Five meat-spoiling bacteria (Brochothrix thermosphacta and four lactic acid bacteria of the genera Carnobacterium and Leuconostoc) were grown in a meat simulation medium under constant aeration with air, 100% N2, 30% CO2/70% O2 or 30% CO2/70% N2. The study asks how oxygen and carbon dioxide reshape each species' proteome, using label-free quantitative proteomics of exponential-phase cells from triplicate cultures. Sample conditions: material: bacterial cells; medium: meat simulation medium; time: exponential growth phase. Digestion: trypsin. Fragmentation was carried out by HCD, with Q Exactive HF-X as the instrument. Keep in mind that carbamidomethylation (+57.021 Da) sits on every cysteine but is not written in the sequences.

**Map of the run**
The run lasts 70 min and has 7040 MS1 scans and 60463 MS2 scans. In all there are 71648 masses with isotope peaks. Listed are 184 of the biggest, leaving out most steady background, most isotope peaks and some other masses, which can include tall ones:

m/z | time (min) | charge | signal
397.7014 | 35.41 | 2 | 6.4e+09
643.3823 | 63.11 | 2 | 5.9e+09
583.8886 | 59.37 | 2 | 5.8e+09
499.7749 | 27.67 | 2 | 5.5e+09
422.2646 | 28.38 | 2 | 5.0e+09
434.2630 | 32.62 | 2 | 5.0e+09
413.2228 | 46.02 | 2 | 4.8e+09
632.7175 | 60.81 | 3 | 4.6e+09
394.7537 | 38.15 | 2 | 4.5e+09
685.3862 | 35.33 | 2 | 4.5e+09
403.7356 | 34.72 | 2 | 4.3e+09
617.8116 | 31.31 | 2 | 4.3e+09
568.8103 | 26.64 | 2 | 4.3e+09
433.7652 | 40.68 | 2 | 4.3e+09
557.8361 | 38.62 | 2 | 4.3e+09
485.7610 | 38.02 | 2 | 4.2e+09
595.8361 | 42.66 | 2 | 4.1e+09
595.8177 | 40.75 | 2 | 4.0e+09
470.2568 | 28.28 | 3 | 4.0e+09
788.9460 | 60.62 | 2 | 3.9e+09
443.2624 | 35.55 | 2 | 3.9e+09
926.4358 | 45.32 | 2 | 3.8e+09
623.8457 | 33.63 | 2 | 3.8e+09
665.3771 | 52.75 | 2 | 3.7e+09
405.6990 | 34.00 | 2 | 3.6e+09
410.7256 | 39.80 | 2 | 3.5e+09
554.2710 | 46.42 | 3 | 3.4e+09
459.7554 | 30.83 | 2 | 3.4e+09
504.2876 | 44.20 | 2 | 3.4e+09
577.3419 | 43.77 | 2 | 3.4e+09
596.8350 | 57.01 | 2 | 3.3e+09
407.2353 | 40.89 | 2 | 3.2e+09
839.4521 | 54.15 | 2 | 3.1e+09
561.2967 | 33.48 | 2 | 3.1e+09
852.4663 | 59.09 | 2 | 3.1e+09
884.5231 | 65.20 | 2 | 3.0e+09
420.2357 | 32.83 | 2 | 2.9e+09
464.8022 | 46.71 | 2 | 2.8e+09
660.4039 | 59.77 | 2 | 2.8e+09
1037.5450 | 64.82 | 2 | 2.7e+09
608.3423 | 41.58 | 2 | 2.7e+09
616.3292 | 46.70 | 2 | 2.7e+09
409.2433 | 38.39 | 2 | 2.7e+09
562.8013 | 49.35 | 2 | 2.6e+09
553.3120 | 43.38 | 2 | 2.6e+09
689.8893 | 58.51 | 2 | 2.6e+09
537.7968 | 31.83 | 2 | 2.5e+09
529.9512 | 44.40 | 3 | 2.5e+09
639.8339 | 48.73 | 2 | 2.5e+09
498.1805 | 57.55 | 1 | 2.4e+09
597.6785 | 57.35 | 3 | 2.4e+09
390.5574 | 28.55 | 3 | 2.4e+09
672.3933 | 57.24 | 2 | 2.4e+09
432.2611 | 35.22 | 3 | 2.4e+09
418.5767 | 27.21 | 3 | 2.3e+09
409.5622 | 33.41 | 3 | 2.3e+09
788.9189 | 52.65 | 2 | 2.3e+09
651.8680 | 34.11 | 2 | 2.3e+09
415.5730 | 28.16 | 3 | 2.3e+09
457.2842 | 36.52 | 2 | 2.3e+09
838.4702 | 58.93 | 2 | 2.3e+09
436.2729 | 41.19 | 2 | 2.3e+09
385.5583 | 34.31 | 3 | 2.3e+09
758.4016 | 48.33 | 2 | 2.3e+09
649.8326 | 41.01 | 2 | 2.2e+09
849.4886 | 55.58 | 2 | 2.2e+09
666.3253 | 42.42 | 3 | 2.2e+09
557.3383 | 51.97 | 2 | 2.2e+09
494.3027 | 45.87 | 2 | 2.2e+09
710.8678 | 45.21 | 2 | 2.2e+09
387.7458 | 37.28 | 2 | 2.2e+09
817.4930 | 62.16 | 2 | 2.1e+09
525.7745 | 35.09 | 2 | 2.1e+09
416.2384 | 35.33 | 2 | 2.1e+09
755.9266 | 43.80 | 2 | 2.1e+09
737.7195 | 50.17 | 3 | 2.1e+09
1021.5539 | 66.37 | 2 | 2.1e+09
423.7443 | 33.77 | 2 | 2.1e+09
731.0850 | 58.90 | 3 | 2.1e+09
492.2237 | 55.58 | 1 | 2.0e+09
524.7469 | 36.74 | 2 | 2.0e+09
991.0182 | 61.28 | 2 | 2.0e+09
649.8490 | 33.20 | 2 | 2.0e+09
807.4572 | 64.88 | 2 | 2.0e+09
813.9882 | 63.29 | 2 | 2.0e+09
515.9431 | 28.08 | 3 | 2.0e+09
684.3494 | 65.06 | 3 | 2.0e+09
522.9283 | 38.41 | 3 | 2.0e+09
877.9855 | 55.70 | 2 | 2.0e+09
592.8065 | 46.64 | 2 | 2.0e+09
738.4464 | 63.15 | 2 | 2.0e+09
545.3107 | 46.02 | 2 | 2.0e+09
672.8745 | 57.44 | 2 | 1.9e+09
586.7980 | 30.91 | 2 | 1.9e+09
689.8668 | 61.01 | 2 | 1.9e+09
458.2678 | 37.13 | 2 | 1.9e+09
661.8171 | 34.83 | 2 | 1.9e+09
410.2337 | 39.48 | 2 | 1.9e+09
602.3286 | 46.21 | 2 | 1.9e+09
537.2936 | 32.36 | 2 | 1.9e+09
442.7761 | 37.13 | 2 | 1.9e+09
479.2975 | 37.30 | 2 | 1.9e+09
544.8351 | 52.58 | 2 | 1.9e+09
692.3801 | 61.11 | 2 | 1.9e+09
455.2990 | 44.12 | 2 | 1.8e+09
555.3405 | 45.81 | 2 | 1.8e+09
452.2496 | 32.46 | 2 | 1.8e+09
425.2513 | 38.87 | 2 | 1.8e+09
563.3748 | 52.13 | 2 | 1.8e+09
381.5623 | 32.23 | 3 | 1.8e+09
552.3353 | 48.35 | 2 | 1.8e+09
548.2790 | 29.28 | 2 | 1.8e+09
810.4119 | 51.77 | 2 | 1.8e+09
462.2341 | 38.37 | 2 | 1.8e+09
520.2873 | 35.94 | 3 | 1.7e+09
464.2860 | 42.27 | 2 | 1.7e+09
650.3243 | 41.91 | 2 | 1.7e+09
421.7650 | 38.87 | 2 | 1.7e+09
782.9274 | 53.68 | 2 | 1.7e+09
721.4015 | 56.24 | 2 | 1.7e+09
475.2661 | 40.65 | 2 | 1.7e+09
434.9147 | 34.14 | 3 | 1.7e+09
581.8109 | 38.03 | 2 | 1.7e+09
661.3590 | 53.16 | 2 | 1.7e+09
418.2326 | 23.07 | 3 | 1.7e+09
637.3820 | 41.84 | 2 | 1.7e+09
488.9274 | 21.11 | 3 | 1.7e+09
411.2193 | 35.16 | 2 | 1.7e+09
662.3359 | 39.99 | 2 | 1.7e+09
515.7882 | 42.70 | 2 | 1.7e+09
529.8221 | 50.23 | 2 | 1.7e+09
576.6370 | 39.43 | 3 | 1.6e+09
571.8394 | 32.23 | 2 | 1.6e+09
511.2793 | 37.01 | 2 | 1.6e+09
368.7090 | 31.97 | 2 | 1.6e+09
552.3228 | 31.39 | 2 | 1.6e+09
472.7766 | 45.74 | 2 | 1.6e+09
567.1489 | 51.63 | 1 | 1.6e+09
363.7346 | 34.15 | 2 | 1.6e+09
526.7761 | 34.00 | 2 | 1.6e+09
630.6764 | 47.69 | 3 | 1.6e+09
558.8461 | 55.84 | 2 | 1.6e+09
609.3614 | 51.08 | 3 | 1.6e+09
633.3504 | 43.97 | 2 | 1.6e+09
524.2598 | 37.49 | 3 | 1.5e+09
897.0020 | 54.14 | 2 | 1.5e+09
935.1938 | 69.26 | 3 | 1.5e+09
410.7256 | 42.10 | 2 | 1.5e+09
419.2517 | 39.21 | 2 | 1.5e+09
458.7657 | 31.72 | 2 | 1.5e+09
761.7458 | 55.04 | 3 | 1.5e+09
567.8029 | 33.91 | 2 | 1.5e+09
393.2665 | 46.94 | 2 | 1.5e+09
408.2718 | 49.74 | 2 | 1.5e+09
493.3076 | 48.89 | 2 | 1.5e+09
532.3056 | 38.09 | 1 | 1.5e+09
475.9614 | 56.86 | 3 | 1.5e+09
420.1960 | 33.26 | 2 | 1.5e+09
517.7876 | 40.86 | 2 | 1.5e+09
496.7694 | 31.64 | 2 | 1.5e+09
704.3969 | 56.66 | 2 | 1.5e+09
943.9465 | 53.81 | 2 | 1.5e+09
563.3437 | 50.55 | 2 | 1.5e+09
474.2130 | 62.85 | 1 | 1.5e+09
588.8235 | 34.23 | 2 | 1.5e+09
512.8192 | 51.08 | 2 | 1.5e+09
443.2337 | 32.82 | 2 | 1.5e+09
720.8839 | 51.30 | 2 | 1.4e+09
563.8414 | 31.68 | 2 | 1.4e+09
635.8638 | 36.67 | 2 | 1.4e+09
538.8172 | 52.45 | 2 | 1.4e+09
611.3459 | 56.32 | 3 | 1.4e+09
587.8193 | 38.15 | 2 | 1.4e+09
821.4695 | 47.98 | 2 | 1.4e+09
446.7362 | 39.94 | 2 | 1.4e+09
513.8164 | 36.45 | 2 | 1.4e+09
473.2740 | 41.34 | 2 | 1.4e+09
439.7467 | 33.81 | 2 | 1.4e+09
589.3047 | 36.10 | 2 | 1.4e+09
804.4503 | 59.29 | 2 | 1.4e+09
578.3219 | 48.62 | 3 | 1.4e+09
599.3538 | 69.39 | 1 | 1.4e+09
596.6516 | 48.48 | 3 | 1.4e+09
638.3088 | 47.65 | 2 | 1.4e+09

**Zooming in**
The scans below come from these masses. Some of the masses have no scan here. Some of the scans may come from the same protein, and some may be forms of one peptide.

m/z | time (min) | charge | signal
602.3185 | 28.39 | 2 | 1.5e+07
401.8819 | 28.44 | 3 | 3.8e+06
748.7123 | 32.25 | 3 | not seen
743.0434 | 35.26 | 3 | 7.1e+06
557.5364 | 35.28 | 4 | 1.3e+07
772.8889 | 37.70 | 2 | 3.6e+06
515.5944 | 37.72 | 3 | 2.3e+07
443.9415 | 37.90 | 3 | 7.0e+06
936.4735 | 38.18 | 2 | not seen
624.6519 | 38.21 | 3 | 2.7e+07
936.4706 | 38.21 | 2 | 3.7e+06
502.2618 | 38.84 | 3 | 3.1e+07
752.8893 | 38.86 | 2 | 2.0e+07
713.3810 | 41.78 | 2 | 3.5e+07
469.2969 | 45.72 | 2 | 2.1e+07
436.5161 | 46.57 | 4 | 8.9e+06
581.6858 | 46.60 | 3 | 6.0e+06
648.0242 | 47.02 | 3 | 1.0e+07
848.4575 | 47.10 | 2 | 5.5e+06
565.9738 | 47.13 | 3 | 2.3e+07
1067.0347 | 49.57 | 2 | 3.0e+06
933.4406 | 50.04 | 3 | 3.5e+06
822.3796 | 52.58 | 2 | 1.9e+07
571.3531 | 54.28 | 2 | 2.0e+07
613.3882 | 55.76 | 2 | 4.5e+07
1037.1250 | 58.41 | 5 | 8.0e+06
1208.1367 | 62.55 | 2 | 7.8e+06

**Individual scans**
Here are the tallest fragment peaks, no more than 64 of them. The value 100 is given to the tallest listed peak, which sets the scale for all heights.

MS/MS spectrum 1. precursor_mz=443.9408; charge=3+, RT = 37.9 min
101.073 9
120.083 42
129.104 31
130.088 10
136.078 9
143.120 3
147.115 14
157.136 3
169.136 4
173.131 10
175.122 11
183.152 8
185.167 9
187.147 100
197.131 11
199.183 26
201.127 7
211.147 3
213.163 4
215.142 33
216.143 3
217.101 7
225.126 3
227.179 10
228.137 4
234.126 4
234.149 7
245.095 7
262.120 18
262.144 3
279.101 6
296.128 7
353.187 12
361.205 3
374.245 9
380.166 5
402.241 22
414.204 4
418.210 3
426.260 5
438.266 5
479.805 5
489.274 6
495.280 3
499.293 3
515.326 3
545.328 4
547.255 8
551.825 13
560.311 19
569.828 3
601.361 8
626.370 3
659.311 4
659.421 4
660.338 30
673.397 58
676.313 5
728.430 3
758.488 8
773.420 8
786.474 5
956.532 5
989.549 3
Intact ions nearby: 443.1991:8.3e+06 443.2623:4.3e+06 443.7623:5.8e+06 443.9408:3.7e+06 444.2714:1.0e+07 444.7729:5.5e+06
Assignment: KVLFDRPVIDK
Probability: 0.85
From: Septation ring formation regulator EzrA (CNY62_09255, A0A291KI27)
Ion assignments: F immonium at 120.083; y_1-H2O at 129.104; y_1-NH3 at 130.088; y_1 at 147.115; b_2-NH3 at 211.147; y_2 at 262.144; prec-NH3³⁺ at 438.266; y_8²⁺ at 495.280; y_9²⁺ at 551.825; y_10²⁺ at 601.361; y_8 at 989.549
Looks chimeric with: TIIADGGIK (2+), giving b_2 at 215.142; y_4 at 374.245; y_5 at 489.274; y_6 at 560.311; y_7 at 673.397

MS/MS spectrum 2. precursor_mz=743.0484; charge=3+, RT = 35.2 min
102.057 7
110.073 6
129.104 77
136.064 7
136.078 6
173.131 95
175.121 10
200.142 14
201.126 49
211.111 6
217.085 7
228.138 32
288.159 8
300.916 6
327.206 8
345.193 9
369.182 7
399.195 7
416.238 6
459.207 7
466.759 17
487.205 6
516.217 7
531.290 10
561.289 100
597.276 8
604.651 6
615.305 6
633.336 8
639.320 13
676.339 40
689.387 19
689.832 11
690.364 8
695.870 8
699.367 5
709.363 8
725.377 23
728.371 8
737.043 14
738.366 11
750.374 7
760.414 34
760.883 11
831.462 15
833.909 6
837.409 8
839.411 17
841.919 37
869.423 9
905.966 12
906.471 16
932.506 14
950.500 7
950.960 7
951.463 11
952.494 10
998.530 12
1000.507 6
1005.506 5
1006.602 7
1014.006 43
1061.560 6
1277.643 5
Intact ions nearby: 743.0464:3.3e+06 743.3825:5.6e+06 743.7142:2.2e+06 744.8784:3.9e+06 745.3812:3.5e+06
Assignment: TVSEKYELSEETAAKPASMR
Probability: 0.99
From: Septation ring formation regulator EzrA (CNY62_09255, A0A291KI27)
Ion assignments: E immonium at 102.057; Y immonium at 136.078; a_2 at 173.131; y_1 at 175.121; internal AK at 200.142; b_2 at 201.126; internal SE at 217.085; b_3 at 288.159; y_6²⁺ at 345.193; b_4-H2O at 399.195; y_8²⁺ at 416.238; y_9²⁺ at 466.759; y_5 at 561.289; y_12²⁺ at 639.320; y_18³⁺ at 676.339; y_6 at 689.387; b_12-H2O²⁺ at 689.832; y_13²⁺ at 695.870; y_19³⁺ at 709.363; prec-H2O³⁺ at 737.043; y_8 at 831.462; b_7 at 837.409; y_15²⁺ at 841.919; y_16²⁺ at 905.966; y_16²⁺ 13C at 906.471; y_9 at 932.506; b_8 at 950.500; y_18²⁺ at 1014.006; y_10 at 1061.560; y_12 at 1277.643

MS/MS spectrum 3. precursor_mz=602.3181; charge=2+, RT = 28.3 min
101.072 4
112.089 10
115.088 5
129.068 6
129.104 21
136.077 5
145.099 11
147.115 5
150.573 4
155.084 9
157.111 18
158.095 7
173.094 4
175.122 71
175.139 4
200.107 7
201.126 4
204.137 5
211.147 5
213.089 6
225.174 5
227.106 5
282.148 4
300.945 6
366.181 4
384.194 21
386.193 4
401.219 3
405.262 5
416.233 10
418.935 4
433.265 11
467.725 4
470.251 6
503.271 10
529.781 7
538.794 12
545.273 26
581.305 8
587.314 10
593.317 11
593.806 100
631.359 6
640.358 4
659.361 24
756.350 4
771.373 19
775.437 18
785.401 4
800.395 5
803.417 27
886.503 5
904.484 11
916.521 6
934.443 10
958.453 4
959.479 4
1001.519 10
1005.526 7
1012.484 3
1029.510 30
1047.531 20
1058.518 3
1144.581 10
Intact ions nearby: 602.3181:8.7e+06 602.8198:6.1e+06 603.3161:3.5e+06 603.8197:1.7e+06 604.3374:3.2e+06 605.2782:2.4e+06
Assignment: RLYPEGSPER
Probability: 0.99
From: PTS mannose transporter subunit IID (levG, A0A1D2KE59)
Ion assignments: R-NH3 immonium at 112.089; Y immonium at 136.077; y_1-H2O at 157.111; y_1-NH3 at 158.095; y_1 at 175.122; internal PE at 227.106; y_3-NH3 at 384.194; y_7²⁺ at 386.193; y_3 at 401.219; a_3 at 405.262; b_3-NH3 at 416.233; b_3 at 433.265; y_8²⁺ at 467.725; y_4-H2O at 470.251; y_5 at 545.273; prec-H2O²⁺ at 593.317; prec-NH3²⁺ at 593.806; b_5 at 659.361; y_7 at 771.373; b_7-H2O at 785.401; b_7 at 803.417; y_8 at 934.443; a_9 at 1001.519; b_9-NH3 at 1012.484; b_9 at 1029.510; y_9 at 1047.531

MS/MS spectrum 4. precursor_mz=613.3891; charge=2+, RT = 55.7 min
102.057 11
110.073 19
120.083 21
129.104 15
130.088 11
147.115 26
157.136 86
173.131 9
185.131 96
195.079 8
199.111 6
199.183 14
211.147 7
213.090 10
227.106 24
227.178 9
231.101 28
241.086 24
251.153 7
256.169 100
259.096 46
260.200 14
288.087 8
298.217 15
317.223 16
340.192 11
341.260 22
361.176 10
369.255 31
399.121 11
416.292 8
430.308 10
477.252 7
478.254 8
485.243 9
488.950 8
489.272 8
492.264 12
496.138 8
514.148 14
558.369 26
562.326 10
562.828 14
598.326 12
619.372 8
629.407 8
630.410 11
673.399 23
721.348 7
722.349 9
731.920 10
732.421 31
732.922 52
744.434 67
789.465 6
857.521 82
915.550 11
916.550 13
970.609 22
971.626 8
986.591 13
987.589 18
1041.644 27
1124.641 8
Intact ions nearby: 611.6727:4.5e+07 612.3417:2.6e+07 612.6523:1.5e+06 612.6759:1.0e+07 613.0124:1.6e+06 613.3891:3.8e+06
Assignment: ALAILADQGLIK
Probability: 0.99
From: Putative D-methionine-binding lipoprotein MetQ (BTBSAS_10049, A0A1D2LW49)
Ion assignments: y_1-H2O at 129.104; y_1-NH3 at 130.088; y_1 at 147.115; a_2 at 157.136; b_2 at 185.131; internal IL-CO at 199.183; internal IL at 227.178; b_3 at 256.169; y_2 at 260.200; internal LAI at 298.217; a_4 at 341.260; b_4 at 369.255; y_4 at 430.308; y_5 at 558.369; y_6 at 673.399; y_7 at 744.434; y_8 at 857.521; y_9 at 970.609; y_10 at 1041.644

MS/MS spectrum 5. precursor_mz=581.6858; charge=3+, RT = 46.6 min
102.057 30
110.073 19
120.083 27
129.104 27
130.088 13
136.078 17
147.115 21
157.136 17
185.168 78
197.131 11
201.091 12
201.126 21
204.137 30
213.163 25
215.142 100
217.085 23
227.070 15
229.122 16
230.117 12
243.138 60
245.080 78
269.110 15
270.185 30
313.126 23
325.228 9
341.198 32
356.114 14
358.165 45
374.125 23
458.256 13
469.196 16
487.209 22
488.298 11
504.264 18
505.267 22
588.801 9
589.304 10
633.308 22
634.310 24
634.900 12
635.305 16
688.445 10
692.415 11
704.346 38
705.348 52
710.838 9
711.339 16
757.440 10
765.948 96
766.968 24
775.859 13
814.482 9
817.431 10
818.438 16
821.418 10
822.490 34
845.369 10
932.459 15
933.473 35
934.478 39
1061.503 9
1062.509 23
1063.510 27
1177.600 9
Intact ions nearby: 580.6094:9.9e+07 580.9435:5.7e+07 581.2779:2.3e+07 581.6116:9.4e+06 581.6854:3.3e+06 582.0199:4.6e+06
Assignment: VLFDRPVIDKLNSVK
Probability: 0.90
From: Septation ring formation regulator EzrA (CNY62_09255, A0A291KI27)
Ion assignments: F immonium at 120.083; y_1-H2O at 129.104; y_1-NH3 at 130.088; y_1 at 147.115; a_2 at 185.168; b_2 at 213.163; y_11²⁺ at 634.900; y_6 at 688.445; y_12²⁺ at 692.415; y_13-NH3²⁺ at 757.440; y_13²⁺ at 765.948; y_14²⁺ at 822.490

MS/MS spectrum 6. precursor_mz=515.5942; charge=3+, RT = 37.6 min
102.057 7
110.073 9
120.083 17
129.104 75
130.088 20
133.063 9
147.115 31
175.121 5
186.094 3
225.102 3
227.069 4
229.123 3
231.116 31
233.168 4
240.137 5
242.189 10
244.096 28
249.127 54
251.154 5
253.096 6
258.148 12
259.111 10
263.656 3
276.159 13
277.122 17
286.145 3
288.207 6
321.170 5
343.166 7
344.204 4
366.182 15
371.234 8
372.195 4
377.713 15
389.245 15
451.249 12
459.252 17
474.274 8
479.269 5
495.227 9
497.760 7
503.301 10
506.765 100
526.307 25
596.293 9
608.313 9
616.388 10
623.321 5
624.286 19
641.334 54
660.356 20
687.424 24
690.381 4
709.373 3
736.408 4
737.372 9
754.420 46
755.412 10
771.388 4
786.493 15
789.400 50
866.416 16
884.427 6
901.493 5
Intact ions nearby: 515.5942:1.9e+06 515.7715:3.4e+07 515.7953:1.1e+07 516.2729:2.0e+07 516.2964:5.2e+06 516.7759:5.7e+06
Assignment: VASHMTPMTDVVEK
Probability: 0.90
From: Putative D-methionine-binding lipoprotein MetQ (BTBSAS_10049, A0A1D2LW49)
Ion assignments: H immonium at 110.073; y_1-NH3 at 130.088; y_1 at 147.115; b_3-H2O at 240.137; b_3 at 258.148; y_2 at 276.159; y_6 at 690.381

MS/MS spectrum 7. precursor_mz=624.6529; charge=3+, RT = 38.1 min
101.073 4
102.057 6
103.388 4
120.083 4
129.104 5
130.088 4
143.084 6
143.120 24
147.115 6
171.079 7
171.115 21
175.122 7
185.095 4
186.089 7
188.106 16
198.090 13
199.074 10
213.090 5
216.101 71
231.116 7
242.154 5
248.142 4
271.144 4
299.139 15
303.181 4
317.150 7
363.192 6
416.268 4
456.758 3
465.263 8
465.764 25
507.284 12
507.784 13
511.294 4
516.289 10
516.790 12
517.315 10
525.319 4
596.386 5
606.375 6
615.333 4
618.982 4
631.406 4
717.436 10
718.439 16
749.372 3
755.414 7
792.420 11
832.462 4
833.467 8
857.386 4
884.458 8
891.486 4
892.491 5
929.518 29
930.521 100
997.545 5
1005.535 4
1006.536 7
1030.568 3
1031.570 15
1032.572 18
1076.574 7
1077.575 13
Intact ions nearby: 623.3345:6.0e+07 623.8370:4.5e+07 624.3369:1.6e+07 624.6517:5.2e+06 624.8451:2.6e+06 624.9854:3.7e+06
Assignment: QFVENEQLETEHQLK
Probability: 0.90
From: Septation ring formation regulator EzrA (CNY62_09255, A0A291KI27)
Ion assignments: a_1 at 101.073; E immonium at 102.057; F immonium at 120.083; y_1-H2O at 129.104; y_1-NH3 at 130.088; y_1 at 147.115; a_2 at 248.142; y_4 at 525.319; y_12²⁺ at 749.372; y_6 at 755.414; b_7-H2O at 857.386; y_7 at 884.458; y_8 at 997.545
Looks chimeric with: NTTPDSLTLQR (2+), giving y_1 at 175.122; b_2 at 216.101; y_2 at 303.181; b_3 at 317.150; y_3 at 416.268; y_4 at 517.315; y_6 at 717.436; y_7 at 832.462; y_8 at 929.518; y_9 at 1030.568

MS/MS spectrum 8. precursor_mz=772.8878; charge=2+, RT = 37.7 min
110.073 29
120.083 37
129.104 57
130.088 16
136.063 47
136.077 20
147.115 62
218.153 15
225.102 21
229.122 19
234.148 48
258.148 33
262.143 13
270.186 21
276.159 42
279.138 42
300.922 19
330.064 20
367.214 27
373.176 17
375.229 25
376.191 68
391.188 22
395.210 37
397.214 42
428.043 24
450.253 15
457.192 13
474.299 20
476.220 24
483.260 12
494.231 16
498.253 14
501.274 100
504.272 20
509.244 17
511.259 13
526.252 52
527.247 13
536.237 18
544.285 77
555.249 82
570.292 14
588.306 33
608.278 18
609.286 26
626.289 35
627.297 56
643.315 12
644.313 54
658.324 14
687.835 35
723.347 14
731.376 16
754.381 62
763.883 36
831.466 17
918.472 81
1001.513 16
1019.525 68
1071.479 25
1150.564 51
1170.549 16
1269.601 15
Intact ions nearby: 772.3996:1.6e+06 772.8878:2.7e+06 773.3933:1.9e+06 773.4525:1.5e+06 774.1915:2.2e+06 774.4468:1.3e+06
The same neutral mass as scan 6, in a different charge state and at about the same time. Recurring here: scan 6's b_3, y_1 and y_2.
Assignment: VASHMTPMTDVVEK
Probability: 0.99
From: Putative D-methionine-binding lipoprotein MetQ (BTBSAS_10049, A0A1D2LW49)
Ion assignments: H immonium at 110.073; y_1-H2O at 129.104; y_1-NH3 at 130.088; y_1 at 147.115; internal SH at 225.102; internal VE at 229.122; b_3 at 258.148; y_2 at 276.159; a_4 at 367.214; y_3 at 375.229; b_4 at 395.210; internal SHMT at 457.192; y_4 at 474.299; a_5 at 498.253; b_5 at 526.252; b_10²⁺ at 536.237; b_6-H2O at 609.286; b_6 at 627.297; y_11²⁺ at 644.313; y_12²⁺ at 687.835; y_13²⁺ at 723.347; prec-H2O²⁺ at 763.883; y_8 at 918.472; y_9-H2O at 1001.513; y_9 at 1019.525; b_10 at 1071.479; y_10 at 1150.564; b_11 at 1170.549; b_12 at 1269.601

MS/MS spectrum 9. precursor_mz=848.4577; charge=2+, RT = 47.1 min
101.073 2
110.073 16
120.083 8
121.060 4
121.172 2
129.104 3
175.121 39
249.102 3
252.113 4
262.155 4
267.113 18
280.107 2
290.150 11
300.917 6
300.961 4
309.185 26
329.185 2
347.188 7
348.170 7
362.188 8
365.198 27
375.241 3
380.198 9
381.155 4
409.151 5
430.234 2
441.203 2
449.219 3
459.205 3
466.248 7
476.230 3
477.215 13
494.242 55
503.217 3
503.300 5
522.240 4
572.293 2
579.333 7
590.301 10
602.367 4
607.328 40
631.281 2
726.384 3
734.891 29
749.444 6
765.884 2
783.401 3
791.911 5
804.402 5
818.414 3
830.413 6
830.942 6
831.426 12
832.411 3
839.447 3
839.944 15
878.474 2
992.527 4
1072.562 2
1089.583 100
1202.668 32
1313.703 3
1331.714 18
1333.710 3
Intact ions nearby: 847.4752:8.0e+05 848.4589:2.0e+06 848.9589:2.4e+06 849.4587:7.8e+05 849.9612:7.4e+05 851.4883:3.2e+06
Assignment: LNHELPNEFVQLSR
Probability: 0.99
From: Septation ring formation regulator EzrA (CNY62_09255, A0A291KI27)
Ion assignments: Q immonium at 101.073; H immonium at 110.073; F immonium at 120.083; y_1 at 175.121; internal HE-H2O at 249.102; internal NH at 252.113; y_2 at 262.155; internal HE at 267.113; internal QLS at 329.185; b_3-H2O at 347.188; b_3-NH3 at 348.170; internal HEL-H2O at 362.188; b_3 at 365.198; y_3 at 375.241; internal HEL at 380.198; internal NHE at 381.155; a_4 at 466.248; b_4-H2O at 476.230; b_4-NH3 at 477.215; b_4 at 494.242; y_4 at 503.300; a_5 at 579.333; b_5-NH3 at 590.301; y_5 at 602.367; b_5 at 607.328; y_12-NH3²⁺ at 726.384; y_12²⁺ at 734.891; y_6 at 749.444; y_13-NH3²⁺ at 783.401; y_13²⁺ at 791.911; prec-H2O²⁺ at 839.447; prec-NH3²⁺ at 839.944; y_8 at 992.527; y_9-NH3 at 1072.562; y_9 at 1089.583; y_10 at 1202.668; y_11-H2O at 1313.703; y_11 at 1331.714

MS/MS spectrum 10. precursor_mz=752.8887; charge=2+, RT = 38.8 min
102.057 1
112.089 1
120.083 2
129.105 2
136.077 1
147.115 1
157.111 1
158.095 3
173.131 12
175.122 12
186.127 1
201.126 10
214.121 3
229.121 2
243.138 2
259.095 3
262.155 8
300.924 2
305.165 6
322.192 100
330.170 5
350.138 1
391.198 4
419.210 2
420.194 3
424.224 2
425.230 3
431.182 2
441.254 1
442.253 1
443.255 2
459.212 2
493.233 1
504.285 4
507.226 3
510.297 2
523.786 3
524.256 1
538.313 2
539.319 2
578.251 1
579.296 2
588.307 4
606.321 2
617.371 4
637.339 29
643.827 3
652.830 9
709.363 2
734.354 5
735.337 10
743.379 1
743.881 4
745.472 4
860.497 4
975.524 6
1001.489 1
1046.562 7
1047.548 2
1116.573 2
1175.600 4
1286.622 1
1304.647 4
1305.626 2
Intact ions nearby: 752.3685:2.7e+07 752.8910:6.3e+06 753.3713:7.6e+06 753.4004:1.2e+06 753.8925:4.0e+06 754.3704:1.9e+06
Assignment: SLEEADDKLIESR
Probability: 0.99
From: Septation ring formation regulator EzrA (CNY62_09255, A0A291KI27)
Ion assignments: E immonium at 102.057; R-NH3 immonium at 112.089; y_1-H2O at 157.111; y_1-NH3 at 158.095; a_2 at 173.131; y_1 at 175.122; b_2 at 201.126; y_2 at 262.155; b_3 at 330.170; y_3 at 391.198; internal LIES at 443.255; b_4 at 459.212; y_4 at 504.285; y_9²⁺ at 523.786; y_10-H2O²⁺ at 579.296; y_10²⁺ at 588.307; y_5 at 617.371; y_11-H2O²⁺ at 643.827; y_11²⁺ at 652.830; prec-H2O²⁺ at 743.881; y_6 at 745.472; y_7 at 860.497; y_8 at 975.524; b_9 at 1001.489; y_9 at 1046.562; y_10 at 1175.600; y_11 at 1304.647

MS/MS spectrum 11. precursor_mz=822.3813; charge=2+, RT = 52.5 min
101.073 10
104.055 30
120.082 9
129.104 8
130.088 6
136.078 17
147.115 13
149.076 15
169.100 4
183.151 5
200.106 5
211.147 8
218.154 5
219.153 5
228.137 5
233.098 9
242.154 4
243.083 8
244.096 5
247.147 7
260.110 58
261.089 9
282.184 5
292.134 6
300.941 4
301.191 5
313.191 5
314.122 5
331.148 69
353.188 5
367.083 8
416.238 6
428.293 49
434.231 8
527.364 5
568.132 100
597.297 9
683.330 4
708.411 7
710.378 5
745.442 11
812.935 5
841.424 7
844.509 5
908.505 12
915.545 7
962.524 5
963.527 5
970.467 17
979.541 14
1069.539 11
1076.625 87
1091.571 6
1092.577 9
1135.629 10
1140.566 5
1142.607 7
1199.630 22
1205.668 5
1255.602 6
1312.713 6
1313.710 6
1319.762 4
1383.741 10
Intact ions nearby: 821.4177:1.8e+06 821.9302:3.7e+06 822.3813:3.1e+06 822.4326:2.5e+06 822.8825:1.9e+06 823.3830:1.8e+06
Assignment: MEQDAVEMLYSEAK
Probability: 0.98
From: Septation ring formation regulator EzrA (CNY62_09255, A0A291KI27)
Ion assignments: Q immonium at 101.073; M immonium at 104.055; y_1-H2O at 129.104; y_1-NH3 at 130.088; Y immonium at 136.078; y_1 at 147.115; y_2 at 218.154; a_2 at 233.098; b_2-H2O at 243.083; y_4 at 434.231; y_5 at 597.297; y_12-H2O²⁺ at 683.330; y_6 at 710.378; y_7 at 841.424; y_8 at 970.467; y_9 at 1069.539; y_10 at 1140.566; y_11 at 1255.602

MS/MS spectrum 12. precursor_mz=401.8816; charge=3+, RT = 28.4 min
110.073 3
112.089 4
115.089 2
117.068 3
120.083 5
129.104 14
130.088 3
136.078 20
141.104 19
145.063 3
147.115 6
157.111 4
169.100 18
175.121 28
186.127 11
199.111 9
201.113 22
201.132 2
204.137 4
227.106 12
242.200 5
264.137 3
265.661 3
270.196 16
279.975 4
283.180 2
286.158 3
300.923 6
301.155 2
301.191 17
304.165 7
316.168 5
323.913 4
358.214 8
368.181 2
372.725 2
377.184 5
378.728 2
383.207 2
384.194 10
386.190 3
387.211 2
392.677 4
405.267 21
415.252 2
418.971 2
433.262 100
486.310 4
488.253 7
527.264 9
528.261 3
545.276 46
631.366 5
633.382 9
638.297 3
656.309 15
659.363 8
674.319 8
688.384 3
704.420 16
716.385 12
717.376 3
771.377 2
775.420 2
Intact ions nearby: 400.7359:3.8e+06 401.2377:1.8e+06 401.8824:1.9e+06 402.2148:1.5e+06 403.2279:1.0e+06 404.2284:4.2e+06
The same neutral mass as scan 3, in a different charge state and at about the same time. The peaks in common include that scan's b_3, b_5, y_1, y_5, y_7 and y_7²⁺.
Assignment: RLYPEGSPER
Probability: 0.99
From: PTS mannose transporter subunit IID (levG, A0A1D2KE59)
Ion assignments: R-NH3 immonium at 112.089; internal GS-CO at 117.068; Y immonium at 136.078; internal GS at 145.063; y_1-H2O at 157.111; y_1 at 175.121; internal PE-CO at 199.111; y_3²⁺ at 201.113; internal PE at 227.106; a_2 at 242.200; y_5-H2O²⁺ at 264.137; b_4²⁺ at 265.661; b_2 at 270.196; y_2-H2O at 286.158; y_2 at 304.165; y_7-H2O²⁺ at 377.184; y_3-H2O at 383.207; y_3-NH3 at 384.194; y_7²⁺ at 386.190; a_3 at 405.267; b_3-H2O at 415.252; b_3 at 433.262; y_4 at 488.253; y_5-H2O at 527.264; y_5 at 545.276; a_5 at 631.366; y_6-H2O at 656.309; b_5 at 659.363; y_6 at 674.319; a_6 at 688.384; b_6 at 716.385; y_7 at 771.377

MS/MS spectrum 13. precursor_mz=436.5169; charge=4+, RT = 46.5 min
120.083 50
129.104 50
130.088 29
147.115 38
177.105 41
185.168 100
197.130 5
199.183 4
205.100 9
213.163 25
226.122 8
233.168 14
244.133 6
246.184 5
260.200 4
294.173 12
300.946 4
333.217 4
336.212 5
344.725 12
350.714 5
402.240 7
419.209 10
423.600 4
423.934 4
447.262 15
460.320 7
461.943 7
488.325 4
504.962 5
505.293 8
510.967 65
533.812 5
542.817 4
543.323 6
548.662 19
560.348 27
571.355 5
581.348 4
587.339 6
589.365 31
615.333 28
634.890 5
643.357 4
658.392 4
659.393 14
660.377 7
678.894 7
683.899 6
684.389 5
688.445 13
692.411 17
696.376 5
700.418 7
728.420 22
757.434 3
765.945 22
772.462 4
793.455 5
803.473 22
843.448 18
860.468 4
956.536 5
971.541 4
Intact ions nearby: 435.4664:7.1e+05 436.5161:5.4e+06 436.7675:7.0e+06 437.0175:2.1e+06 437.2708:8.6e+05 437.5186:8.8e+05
The same neutral mass as scan 5, at another charge and at about the same time. The peaks in common include that scan's b_2, y_1, y_6, y_12²⁺ and y_13²⁺.
Assignment: VLFDRPVIDKLNSVK
Probability: 0.99
From: Septation ring formation regulator EzrA (CNY62_09255, A0A291KI27)
Ion assignments: F immonium at 120.083; y_1-H2O at 129.104; y_1-NH3 at 130.088; y_1 at 147.115; a_2 at 185.168; internal PV at 197.130; b_2 at 213.163; internal DK at 244.133; y_2 at 246.184; y_3 at 333.217; y_6-NH3²⁺ at 336.212; y_6²⁺ at 344.725; y_7²⁺ at 402.240; internal FDR at 419.209; y_11³⁺ at 423.600; y_11³⁺ 13C at 423.934; y_4 at 447.262; y_12³⁺ at 461.943; y_13³⁺ at 510.967; y_5-NH3 at 543.323; y_14³⁺ at 548.662; y_5 at 560.348; y_12-NH3²⁺ at 683.899; y_6 at 688.445; y_12²⁺ at 692.411; b_6 at 728.420; y_13-NH3²⁺ at 757.434; y_13²⁺ at 765.945; y_7 at 803.473

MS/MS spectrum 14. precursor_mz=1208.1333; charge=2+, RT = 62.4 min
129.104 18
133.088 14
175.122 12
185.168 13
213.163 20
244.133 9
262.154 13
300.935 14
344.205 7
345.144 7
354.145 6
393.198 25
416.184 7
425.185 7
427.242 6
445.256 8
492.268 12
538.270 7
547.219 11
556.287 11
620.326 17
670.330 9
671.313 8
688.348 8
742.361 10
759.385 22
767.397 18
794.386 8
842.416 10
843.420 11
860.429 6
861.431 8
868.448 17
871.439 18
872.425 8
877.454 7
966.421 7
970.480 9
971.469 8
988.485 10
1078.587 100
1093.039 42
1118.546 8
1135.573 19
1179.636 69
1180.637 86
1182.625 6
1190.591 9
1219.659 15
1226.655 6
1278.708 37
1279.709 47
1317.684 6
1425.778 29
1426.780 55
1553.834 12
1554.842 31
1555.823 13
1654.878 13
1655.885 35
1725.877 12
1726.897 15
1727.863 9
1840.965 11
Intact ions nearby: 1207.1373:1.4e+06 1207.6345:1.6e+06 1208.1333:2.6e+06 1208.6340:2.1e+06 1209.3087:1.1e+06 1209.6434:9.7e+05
Assignment: unassigned

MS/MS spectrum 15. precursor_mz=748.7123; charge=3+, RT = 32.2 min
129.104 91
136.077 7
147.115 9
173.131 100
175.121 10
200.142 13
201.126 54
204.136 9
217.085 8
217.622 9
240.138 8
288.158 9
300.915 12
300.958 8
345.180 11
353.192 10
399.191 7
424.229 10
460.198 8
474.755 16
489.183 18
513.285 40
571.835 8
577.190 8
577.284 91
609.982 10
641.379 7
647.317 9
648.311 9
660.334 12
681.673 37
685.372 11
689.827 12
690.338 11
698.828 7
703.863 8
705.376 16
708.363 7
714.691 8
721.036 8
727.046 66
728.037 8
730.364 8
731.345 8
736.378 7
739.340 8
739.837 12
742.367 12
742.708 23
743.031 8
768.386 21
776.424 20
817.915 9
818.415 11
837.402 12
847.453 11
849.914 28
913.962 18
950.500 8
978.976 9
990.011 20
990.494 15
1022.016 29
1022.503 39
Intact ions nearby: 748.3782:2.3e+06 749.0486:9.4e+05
Assignment: TVSEKYELSEETAAKPASM[Oxidation]R as its M+1 isotope
Probability: 0.95
From: Septation ring formation regulator EzrA (CNY62_09255, A0A291KI27)
Ion assignments: Y immonium at 136.077; a_2 at 173.131; y_1 at 175.121; internal AK at 200.142; b_2 at 201.126; internal SE at 217.085; b_3 at 288.158; internal SEK at 345.180; y_6²⁺ at 353.192; b_4-H2O at 399.191; y_8²⁺ at 424.229; y_9²⁺ at 474.755; y_5-CH4SO at 513.285; y_5 at 577.284; y_6-CH4SO at 641.379; y_12²⁺ at 647.317; b_11²⁺ at 648.311; y_18³⁺ at 681.673; b_12-H2O²⁺ at 689.827; b_12²⁺ at 698.828; y_13²⁺ at 703.863; y_6 at 705.376; b_6 at 708.363; y_19³⁺ at 714.691; prec-CH4SO³⁺ at 727.046; y_14-CH4SO²⁺ at 736.378; prec-H2O³⁺ at 742.367; prec-NH3³⁺ at 742.708; y_14²⁺ at 768.386; y_7 at 776.424; y_15-CH4SO²⁺ at 817.915; y_15-CH4SO²⁺ 13C at 818.415; b_7 at 837.402; y_8 at 847.453; y_15²⁺ at 849.914; y_16²⁺ at 913.962; b_8 at 950.500; y_18²⁺ at 1022.016

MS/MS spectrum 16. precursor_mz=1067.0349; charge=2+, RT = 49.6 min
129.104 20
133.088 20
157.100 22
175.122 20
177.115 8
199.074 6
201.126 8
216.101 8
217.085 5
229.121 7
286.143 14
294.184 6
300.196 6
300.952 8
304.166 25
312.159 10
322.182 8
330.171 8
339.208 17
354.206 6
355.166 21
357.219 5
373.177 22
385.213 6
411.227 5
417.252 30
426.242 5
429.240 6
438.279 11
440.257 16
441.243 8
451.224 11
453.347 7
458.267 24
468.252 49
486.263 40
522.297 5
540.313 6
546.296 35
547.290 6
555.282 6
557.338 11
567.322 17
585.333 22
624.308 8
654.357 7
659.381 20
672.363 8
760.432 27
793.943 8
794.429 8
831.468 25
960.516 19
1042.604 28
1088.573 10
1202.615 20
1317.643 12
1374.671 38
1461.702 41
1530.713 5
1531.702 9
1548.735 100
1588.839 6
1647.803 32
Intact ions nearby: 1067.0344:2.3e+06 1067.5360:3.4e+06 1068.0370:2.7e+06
Assignment: GVESLVSSGDNQEATLEIER
Probability: 0.99
From: Septation ring formation regulator EzrA (CNY62_09255, A0A291KI27)
Ion assignments: a_2 at 129.104; b_2 at 157.100; y_1 at 175.122; internal ES-H2O at 199.074; internal SL at 201.126; internal ES at 217.085; internal VE at 229.121; b_3 at 286.143; internal SLV at 300.196; y_2 at 304.166; internal ESL-H2O at 312.159; internal ESL at 330.171; b_4-H2O at 355.166; b_4 at 373.177; y_3 at 417.252; internal VESL at 429.240; a_5 at 458.267; b_5-H2O at 468.252; b_5 at 486.263; y_4 at 546.296; a_6 at 557.338; b_6-H2O at 567.322; b_6 at 585.333; b_7-H2O at 654.357; y_5 at 659.381; b_7 at 672.363; y_6 at 760.432; y_7 at 831.468; y_8 at 960.516; y_9 at 1088.573; y_10 at 1202.615; y_11 at 1317.643; y_12 at 1374.671; y_13 at 1461.702; y_14-H2O at 1530.713; y_14-NH3 at 1531.702; y_14 at 1548.735; y_15 at 1647.803

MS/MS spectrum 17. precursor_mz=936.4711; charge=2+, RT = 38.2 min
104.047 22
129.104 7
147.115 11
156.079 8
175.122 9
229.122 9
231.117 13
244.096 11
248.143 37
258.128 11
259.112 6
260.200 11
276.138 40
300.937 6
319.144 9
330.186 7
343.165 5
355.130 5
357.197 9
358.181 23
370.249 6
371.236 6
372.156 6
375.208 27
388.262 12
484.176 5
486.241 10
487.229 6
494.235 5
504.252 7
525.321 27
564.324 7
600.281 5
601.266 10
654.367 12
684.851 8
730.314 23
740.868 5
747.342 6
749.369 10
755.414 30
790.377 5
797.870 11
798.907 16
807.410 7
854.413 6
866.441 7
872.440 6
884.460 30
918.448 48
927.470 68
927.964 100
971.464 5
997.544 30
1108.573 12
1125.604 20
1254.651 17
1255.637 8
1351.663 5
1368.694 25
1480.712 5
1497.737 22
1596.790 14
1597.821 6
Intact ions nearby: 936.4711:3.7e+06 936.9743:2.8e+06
Same neutral mass as scan 7, at another charge and at about the same time. The peaks in common include that scan's y_1, y_4, y_6, y_7, y_8 and y_12²⁺.
Assignment: QFVENEQLETEHQLK
Probability: 0.99
From: Septation ring formation regulator EzrA (CNY62_09255, A0A291KI27)
Ion assignments: y_1-H2O at 129.104; y_1 at 147.115; internal VE at 229.122; internal EN at 244.096; a_2 at 248.143; b_2-H2O at 258.128; b_2-NH3 at 259.112; y_2 at 260.200; b_2 at 276.138; internal VEN at 343.165; b_3-H2O at 357.197; b_3-NH3 at 358.181; y_3-H2O at 370.249; y_3-NH3 at 371.236; internal NEQ at 372.156; b_3 at 375.208; y_3 at 388.262; b_4-H2O at 486.241; b_4-NH3 at 487.229; b_4 at 504.252; y_4 at 525.321; b_5-H2O at 600.281; b_5-NH3 at 601.266; y_5 at 654.367; y_11²⁺ at 684.851; b_6-NH3 at 730.314; b_6 at 747.342; y_12²⁺ at 749.369; y_6 at 755.414; b_13-H2O²⁺ at 797.870; y_13²⁺ at 798.907; b_14-H2O²⁺ at 854.413; y_7-H2O at 866.441; y_14²⁺ at 872.440; y_7 at 884.460; prec-H2O²⁺ at 927.470; prec-NH3²⁺ at 927.964; b_8-NH3 at 971.464; y_8 at 997.544; y_9-NH3 at 1108.573; y_9 at 1125.604; y_10 at 1254.651; y_11-NH3 at 1351.663; y_11 at 1368.694; y_12-NH3 at 1480.712; y_12 at 1497.737

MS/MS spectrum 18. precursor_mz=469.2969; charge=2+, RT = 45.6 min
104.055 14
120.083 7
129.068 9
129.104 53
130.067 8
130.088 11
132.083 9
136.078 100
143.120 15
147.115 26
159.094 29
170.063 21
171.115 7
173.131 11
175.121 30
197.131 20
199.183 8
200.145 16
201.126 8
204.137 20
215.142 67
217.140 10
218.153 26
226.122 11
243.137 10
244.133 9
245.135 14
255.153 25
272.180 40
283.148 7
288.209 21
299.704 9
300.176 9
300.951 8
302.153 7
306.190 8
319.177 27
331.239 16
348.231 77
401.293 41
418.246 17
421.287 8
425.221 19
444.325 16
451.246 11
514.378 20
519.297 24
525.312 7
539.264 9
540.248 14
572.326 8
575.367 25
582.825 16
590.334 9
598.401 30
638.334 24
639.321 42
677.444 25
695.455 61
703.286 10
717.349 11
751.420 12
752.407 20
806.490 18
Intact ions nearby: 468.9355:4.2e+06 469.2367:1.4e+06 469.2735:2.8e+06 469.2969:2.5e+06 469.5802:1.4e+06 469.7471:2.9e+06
Assignment: EIPPLLQK
Probability: 0.80
From: Septation ring formation regulator EzrA (CNY62_09255, A0A291KI27), if the peptide is right
Ion assignments: y_1-H2O at 129.104; y_1-NH3 at 130.088; y_1 at 147.115; a_2 at 215.142; b_2 at 243.137; y_5²⁺ at 299.704; y_6²⁺ at 348.231; internal IPPL at 421.287; y_5 at 598.401; y_6 at 695.455
Looks chimeric with: WLVNYSR (2+), giving y_1 at 175.121; b_2 at 300.176; y_3 at 425.221; y_4 at 539.264; y_5 at 638.334; y_6 at 751.420

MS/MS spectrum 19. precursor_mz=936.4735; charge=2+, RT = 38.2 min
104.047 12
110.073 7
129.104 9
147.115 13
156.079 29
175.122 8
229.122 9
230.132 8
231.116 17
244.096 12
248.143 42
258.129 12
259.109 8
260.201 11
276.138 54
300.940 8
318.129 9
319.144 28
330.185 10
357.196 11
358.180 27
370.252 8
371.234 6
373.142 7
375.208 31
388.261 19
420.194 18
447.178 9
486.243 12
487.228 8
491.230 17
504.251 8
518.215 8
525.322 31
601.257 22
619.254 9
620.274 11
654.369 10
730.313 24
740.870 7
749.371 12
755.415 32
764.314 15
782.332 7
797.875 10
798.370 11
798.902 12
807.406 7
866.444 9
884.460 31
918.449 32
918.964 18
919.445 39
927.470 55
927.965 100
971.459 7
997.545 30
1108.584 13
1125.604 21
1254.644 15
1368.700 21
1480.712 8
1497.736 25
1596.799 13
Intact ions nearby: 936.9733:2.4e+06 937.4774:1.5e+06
Same neutral mass as scan 7, in a different charge state and at about the same time. Shared peaks include scan 7's y_1, y_4, y_6, y_7, y_8 and y_12²⁺.
Assignment: QFVENEQLETEHQLK
Probability: 0.99
From: Septation ring formation regulator EzrA (CNY62_09255, A0A291KI27)
Ion assignments: H immonium at 110.073; y_1-H2O at 129.104; y_1 at 147.115; internal VE at 229.122; internal EN at 244.096; a_2 at 248.143; b_2-H2O at 258.129; b_2-NH3 at 259.109; y_2 at 260.201; b_2 at 276.138; b_3-H2O at 357.196; b_3-NH3 at 358.180; y_3-H2O at 370.252; y_3-NH3 at 371.234; internal ENE at 373.142; b_3 at 375.208; y_3 at 388.261; b_4-H2O at 486.243; b_4-NH3 at 487.228; b_4 at 504.251; y_4 at 525.322; y_5 at 654.369; b_6-NH3 at 730.313; y_12²⁺ at 749.371; y_6 at 755.415; b_13-H2O²⁺ at 797.875; b_13-NH3²⁺ at 798.370; y_13²⁺ at 798.902; y_7-H2O at 866.444; y_7 at 884.460; prec-H2O²⁺ at 927.470; prec-NH3²⁺ at 927.965; b_8-NH3 at 971.459; y_8 at 997.545; y_9-NH3 at 1108.584; y_9 at 1125.604; y_10 at 1254.644; y_11 at 1368.700; y_12-NH3 at 1480.712; y_12 at 1497.736; y_13 at 1596.799

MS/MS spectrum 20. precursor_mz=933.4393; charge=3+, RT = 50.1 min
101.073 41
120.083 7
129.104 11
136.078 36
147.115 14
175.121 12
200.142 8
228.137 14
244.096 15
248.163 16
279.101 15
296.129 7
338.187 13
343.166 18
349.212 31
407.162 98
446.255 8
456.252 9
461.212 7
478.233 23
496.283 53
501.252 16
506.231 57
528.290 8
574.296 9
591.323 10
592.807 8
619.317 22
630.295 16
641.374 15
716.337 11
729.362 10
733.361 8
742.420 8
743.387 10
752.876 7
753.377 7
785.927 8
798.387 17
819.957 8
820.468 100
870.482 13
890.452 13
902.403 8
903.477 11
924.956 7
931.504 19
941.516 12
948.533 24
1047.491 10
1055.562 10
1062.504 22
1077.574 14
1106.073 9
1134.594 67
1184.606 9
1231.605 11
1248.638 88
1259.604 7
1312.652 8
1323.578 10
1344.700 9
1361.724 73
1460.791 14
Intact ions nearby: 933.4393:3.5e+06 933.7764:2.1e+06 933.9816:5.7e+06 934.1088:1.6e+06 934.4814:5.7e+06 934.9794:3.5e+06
Assignment: LREEITQANEQYNM[Oxidation]GDFLEYYR
Probability: 0.99
From: Septation ring formation regulator EzrA (CNY62_09255, A0A291KI27)
Ion assignments: Q immonium at 101.073; F immonium at 120.083; Y immonium at 136.078; y_1 at 175.121; y_2 at 338.187; y_3 at 501.252; b_4 at 528.290; b_10²⁺ at 592.807; y_4 at 630.295; b_5 at 641.374; b_12-H2O²⁺ at 729.362; b_6 at 742.420; y_5 at 743.387; b_7 at 870.482; y_6 at 890.452; b_8 at 941.516; b_9 at 1055.562; y_8 at 1062.504; b_10 at 1184.606; y_10 at 1323.578

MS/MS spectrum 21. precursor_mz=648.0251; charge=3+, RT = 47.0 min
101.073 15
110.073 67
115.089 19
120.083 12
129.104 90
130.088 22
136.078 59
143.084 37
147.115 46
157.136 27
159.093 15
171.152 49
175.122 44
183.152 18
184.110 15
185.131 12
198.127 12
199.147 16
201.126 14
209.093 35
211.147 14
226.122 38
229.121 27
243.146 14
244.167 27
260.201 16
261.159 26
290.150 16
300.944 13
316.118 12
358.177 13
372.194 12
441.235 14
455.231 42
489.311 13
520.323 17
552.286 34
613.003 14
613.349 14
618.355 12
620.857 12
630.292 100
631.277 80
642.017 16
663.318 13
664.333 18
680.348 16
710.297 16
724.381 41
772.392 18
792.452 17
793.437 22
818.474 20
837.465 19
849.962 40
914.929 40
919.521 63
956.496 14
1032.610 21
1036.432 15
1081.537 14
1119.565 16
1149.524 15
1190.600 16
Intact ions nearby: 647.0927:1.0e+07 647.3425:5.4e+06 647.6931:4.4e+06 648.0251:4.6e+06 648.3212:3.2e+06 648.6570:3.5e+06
Assignment: NKDTIEAHITSLETQIK as its M+1 isotope
Probability: 0.99
From: Septation ring formation regulator EzrA (CNY62_09255, A0A291KI27)
Ion assignments: Q immonium at 101.073; H immonium at 110.073; y_1-H2O at 129.104; y_1-NH3 at 130.088; y_1 at 147.115; b_2-NH3 at 226.122; b_2 at 243.146; y_2 at 260.201; b_3 at 358.177; b_8²⁺ at 455.231; y_4 at 489.311; y_5 at 618.355; y_11²⁺ at 620.857; prec-NH3³⁺ at 642.017; b_7 at 772.392; y_14²⁺ at 792.452; y_7 at 818.474; y_15²⁺ at 849.962; y_8 at 919.521; y_9 at 1032.610

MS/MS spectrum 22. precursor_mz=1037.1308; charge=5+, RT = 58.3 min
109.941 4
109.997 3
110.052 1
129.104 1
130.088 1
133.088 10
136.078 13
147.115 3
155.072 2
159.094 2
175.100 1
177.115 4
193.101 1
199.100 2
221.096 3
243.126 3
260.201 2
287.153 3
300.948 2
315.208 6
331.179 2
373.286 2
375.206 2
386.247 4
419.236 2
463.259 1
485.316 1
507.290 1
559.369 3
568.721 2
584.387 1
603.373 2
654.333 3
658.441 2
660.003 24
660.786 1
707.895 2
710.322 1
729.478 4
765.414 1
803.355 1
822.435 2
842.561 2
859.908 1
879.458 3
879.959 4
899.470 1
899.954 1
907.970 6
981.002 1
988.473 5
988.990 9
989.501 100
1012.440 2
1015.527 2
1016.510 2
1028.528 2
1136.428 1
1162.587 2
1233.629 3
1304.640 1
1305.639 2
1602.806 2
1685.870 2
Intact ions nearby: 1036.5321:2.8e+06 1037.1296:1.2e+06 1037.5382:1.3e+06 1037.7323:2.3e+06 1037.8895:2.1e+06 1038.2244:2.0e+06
Assignment: no peptide assigned

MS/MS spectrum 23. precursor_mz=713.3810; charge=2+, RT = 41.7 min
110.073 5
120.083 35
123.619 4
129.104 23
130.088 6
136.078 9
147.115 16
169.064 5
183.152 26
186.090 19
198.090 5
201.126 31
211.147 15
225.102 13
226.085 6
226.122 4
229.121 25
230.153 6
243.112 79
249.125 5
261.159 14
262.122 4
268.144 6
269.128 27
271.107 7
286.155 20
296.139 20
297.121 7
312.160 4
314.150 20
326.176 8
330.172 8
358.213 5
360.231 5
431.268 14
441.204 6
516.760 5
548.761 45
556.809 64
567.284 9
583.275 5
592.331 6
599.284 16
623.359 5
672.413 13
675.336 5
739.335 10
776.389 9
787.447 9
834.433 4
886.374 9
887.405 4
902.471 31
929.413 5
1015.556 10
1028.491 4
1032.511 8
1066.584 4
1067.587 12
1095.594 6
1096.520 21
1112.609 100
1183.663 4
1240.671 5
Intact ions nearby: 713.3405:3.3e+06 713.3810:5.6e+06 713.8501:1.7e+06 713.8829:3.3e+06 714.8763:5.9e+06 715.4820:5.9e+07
Assignment: ANGAPIDDGAINGIK
Probability: 0.99
From: PTS mannose transporter subunit IID (levG, A0A1D2KE59)
Ion assignments: y_1-H2O at 129.104; y_1-NH3 at 130.088; y_1 at 147.115; b_2-NH3 at 169.064; internal PI-CO at 183.152; b_2 at 186.090; internal ID-CO at 201.126; internal PI at 211.147; b_3-H2O at 225.102; b_3-NH3 at 226.085; internal GAP at 226.122; internal ID at 229.121; b_3 at 243.112; a_4 at 286.155; b_4-H2O at 296.139; b_4-NH3 at 297.121; b_4 at 314.150; internal PID at 326.176; y_4 at 431.268; internal PIDD at 441.204; y_11²⁺ at 556.809; y_12²⁺ at 592.331; y_7 at 672.413; y_8 at 787.447; y_9 at 902.471; y_10 at 1015.556; y_11 at 1112.609; y_13 at 1240.671

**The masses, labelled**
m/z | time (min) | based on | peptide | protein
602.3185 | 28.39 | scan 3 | RLYPEGSPER | levG
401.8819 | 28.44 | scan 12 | RLYPEGSPER | levG
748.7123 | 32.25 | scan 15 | TVSEKYELSEETAAKPASM[Oxidation]R as its M+1 isotope | Septation ring formation regulator EzrA (A0A291KI27)
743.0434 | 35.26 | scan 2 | TVSEKYELSEETAAKPASMR | Septation ring formation regulator EzrA (A0A291KI27)
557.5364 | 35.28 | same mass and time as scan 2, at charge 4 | TVSEKYELSEETAAKPASMR | Septation ring formation regulator EzrA (A0A291KI27)
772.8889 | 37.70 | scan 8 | VASHMTPMTDVVEK | Putative D-methionine-binding lipoprotein MetQ (A0A1D2LW49)
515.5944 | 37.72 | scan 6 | VASHMTPMTDVVEK | Putative D-methionine-binding lipoprotein MetQ (A0A1D2LW49)
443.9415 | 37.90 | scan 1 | KVLFDRPVIDK | Septation ring formation regulator EzrA (A0A291KI27)
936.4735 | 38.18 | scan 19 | QFVENEQLETEHQLK | Septation ring formation regulator EzrA (A0A291KI27)
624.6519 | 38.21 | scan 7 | QFVENEQLETEHQLK | Septation ring formation regulator EzrA (A0A291KI27)
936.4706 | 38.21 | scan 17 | QFVENEQLETEHQLK | Septation ring formation regulator EzrA (A0A291KI27)
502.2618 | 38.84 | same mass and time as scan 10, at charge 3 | SLEEADDKLIESR | Septation ring formation regulator EzrA (A0A291KI27)
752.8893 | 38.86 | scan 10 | SLEEADDKLIESR | Septation ring formation regulator EzrA (A0A291KI27)
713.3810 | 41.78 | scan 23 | ANGAPIDDGAINGIK | levG
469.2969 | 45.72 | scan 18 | EIPPLLQK (uncertain) | Septation ring formation regulator EzrA (A0A291KI27), if the peptide is right
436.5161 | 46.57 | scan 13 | VLFDRPVIDKLNSVK | Septation ring formation regulator EzrA (A0A291KI27)
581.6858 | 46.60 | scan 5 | VLFDRPVIDKLNSVK | Septation ring formation regulator EzrA (A0A291KI27)
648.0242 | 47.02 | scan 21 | NKDTIEAHITSLETQIK as its M+1 isotope | Septation ring formation regulator EzrA (A0A291KI27)
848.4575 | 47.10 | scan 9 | LNHELPNEFVQLSR | Septation ring formation regulator EzrA (A0A291KI27)
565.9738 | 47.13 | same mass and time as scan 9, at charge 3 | LNHELPNEFVQLSR | Septation ring formation regulator EzrA (A0A291KI27)
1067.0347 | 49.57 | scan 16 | GVESLVSSGDNQEATLEIER | Septation ring formation regulator EzrA (A0A291KI27)
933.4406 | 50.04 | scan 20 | LREEITQANEQYNM[Oxidation]GDFLEYYR | Septation ring formation regulator EzrA (A0A291KI27)
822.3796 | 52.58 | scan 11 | MEQDAVEMLYSEAK | Septation ring formation regulator EzrA (A0A291KI27)
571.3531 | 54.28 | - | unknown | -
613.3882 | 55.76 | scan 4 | ALAILADQGLIK | Putative D-methionine-binding lipoprotein MetQ (A0A1D2LW49)
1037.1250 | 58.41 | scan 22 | unknown | -
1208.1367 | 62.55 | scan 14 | unknown | -

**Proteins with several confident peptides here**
- Scans 1, 2, 5, 7, 9, 10, 11, 13, 15, 16, 17, 19, 20 and 21: 10 peptides of Septation ring formation regulator EzrA (CNY62_09255, A0A291KI27). These scans cover residues 52-67, 154-166, 190-228, 237-250, 280-299 and 319-367 of its 582 residues. Scan 18 may belong here too.
- Scans 3, 12 and 23: 2 peptides of PTS mannose transporter subunit IID (levG, A0A1D2KE59). These scans cover residues 51-60 and 93-107 of its 281 residues.
- Scans 4, 6 and 8: 2 peptides of Putative D-methionine-binding lipoprotein MetQ (BTBSAS_10049, A0A1D2LW49). These scans cover residues 39-52 and 148-159 of its 274 residues.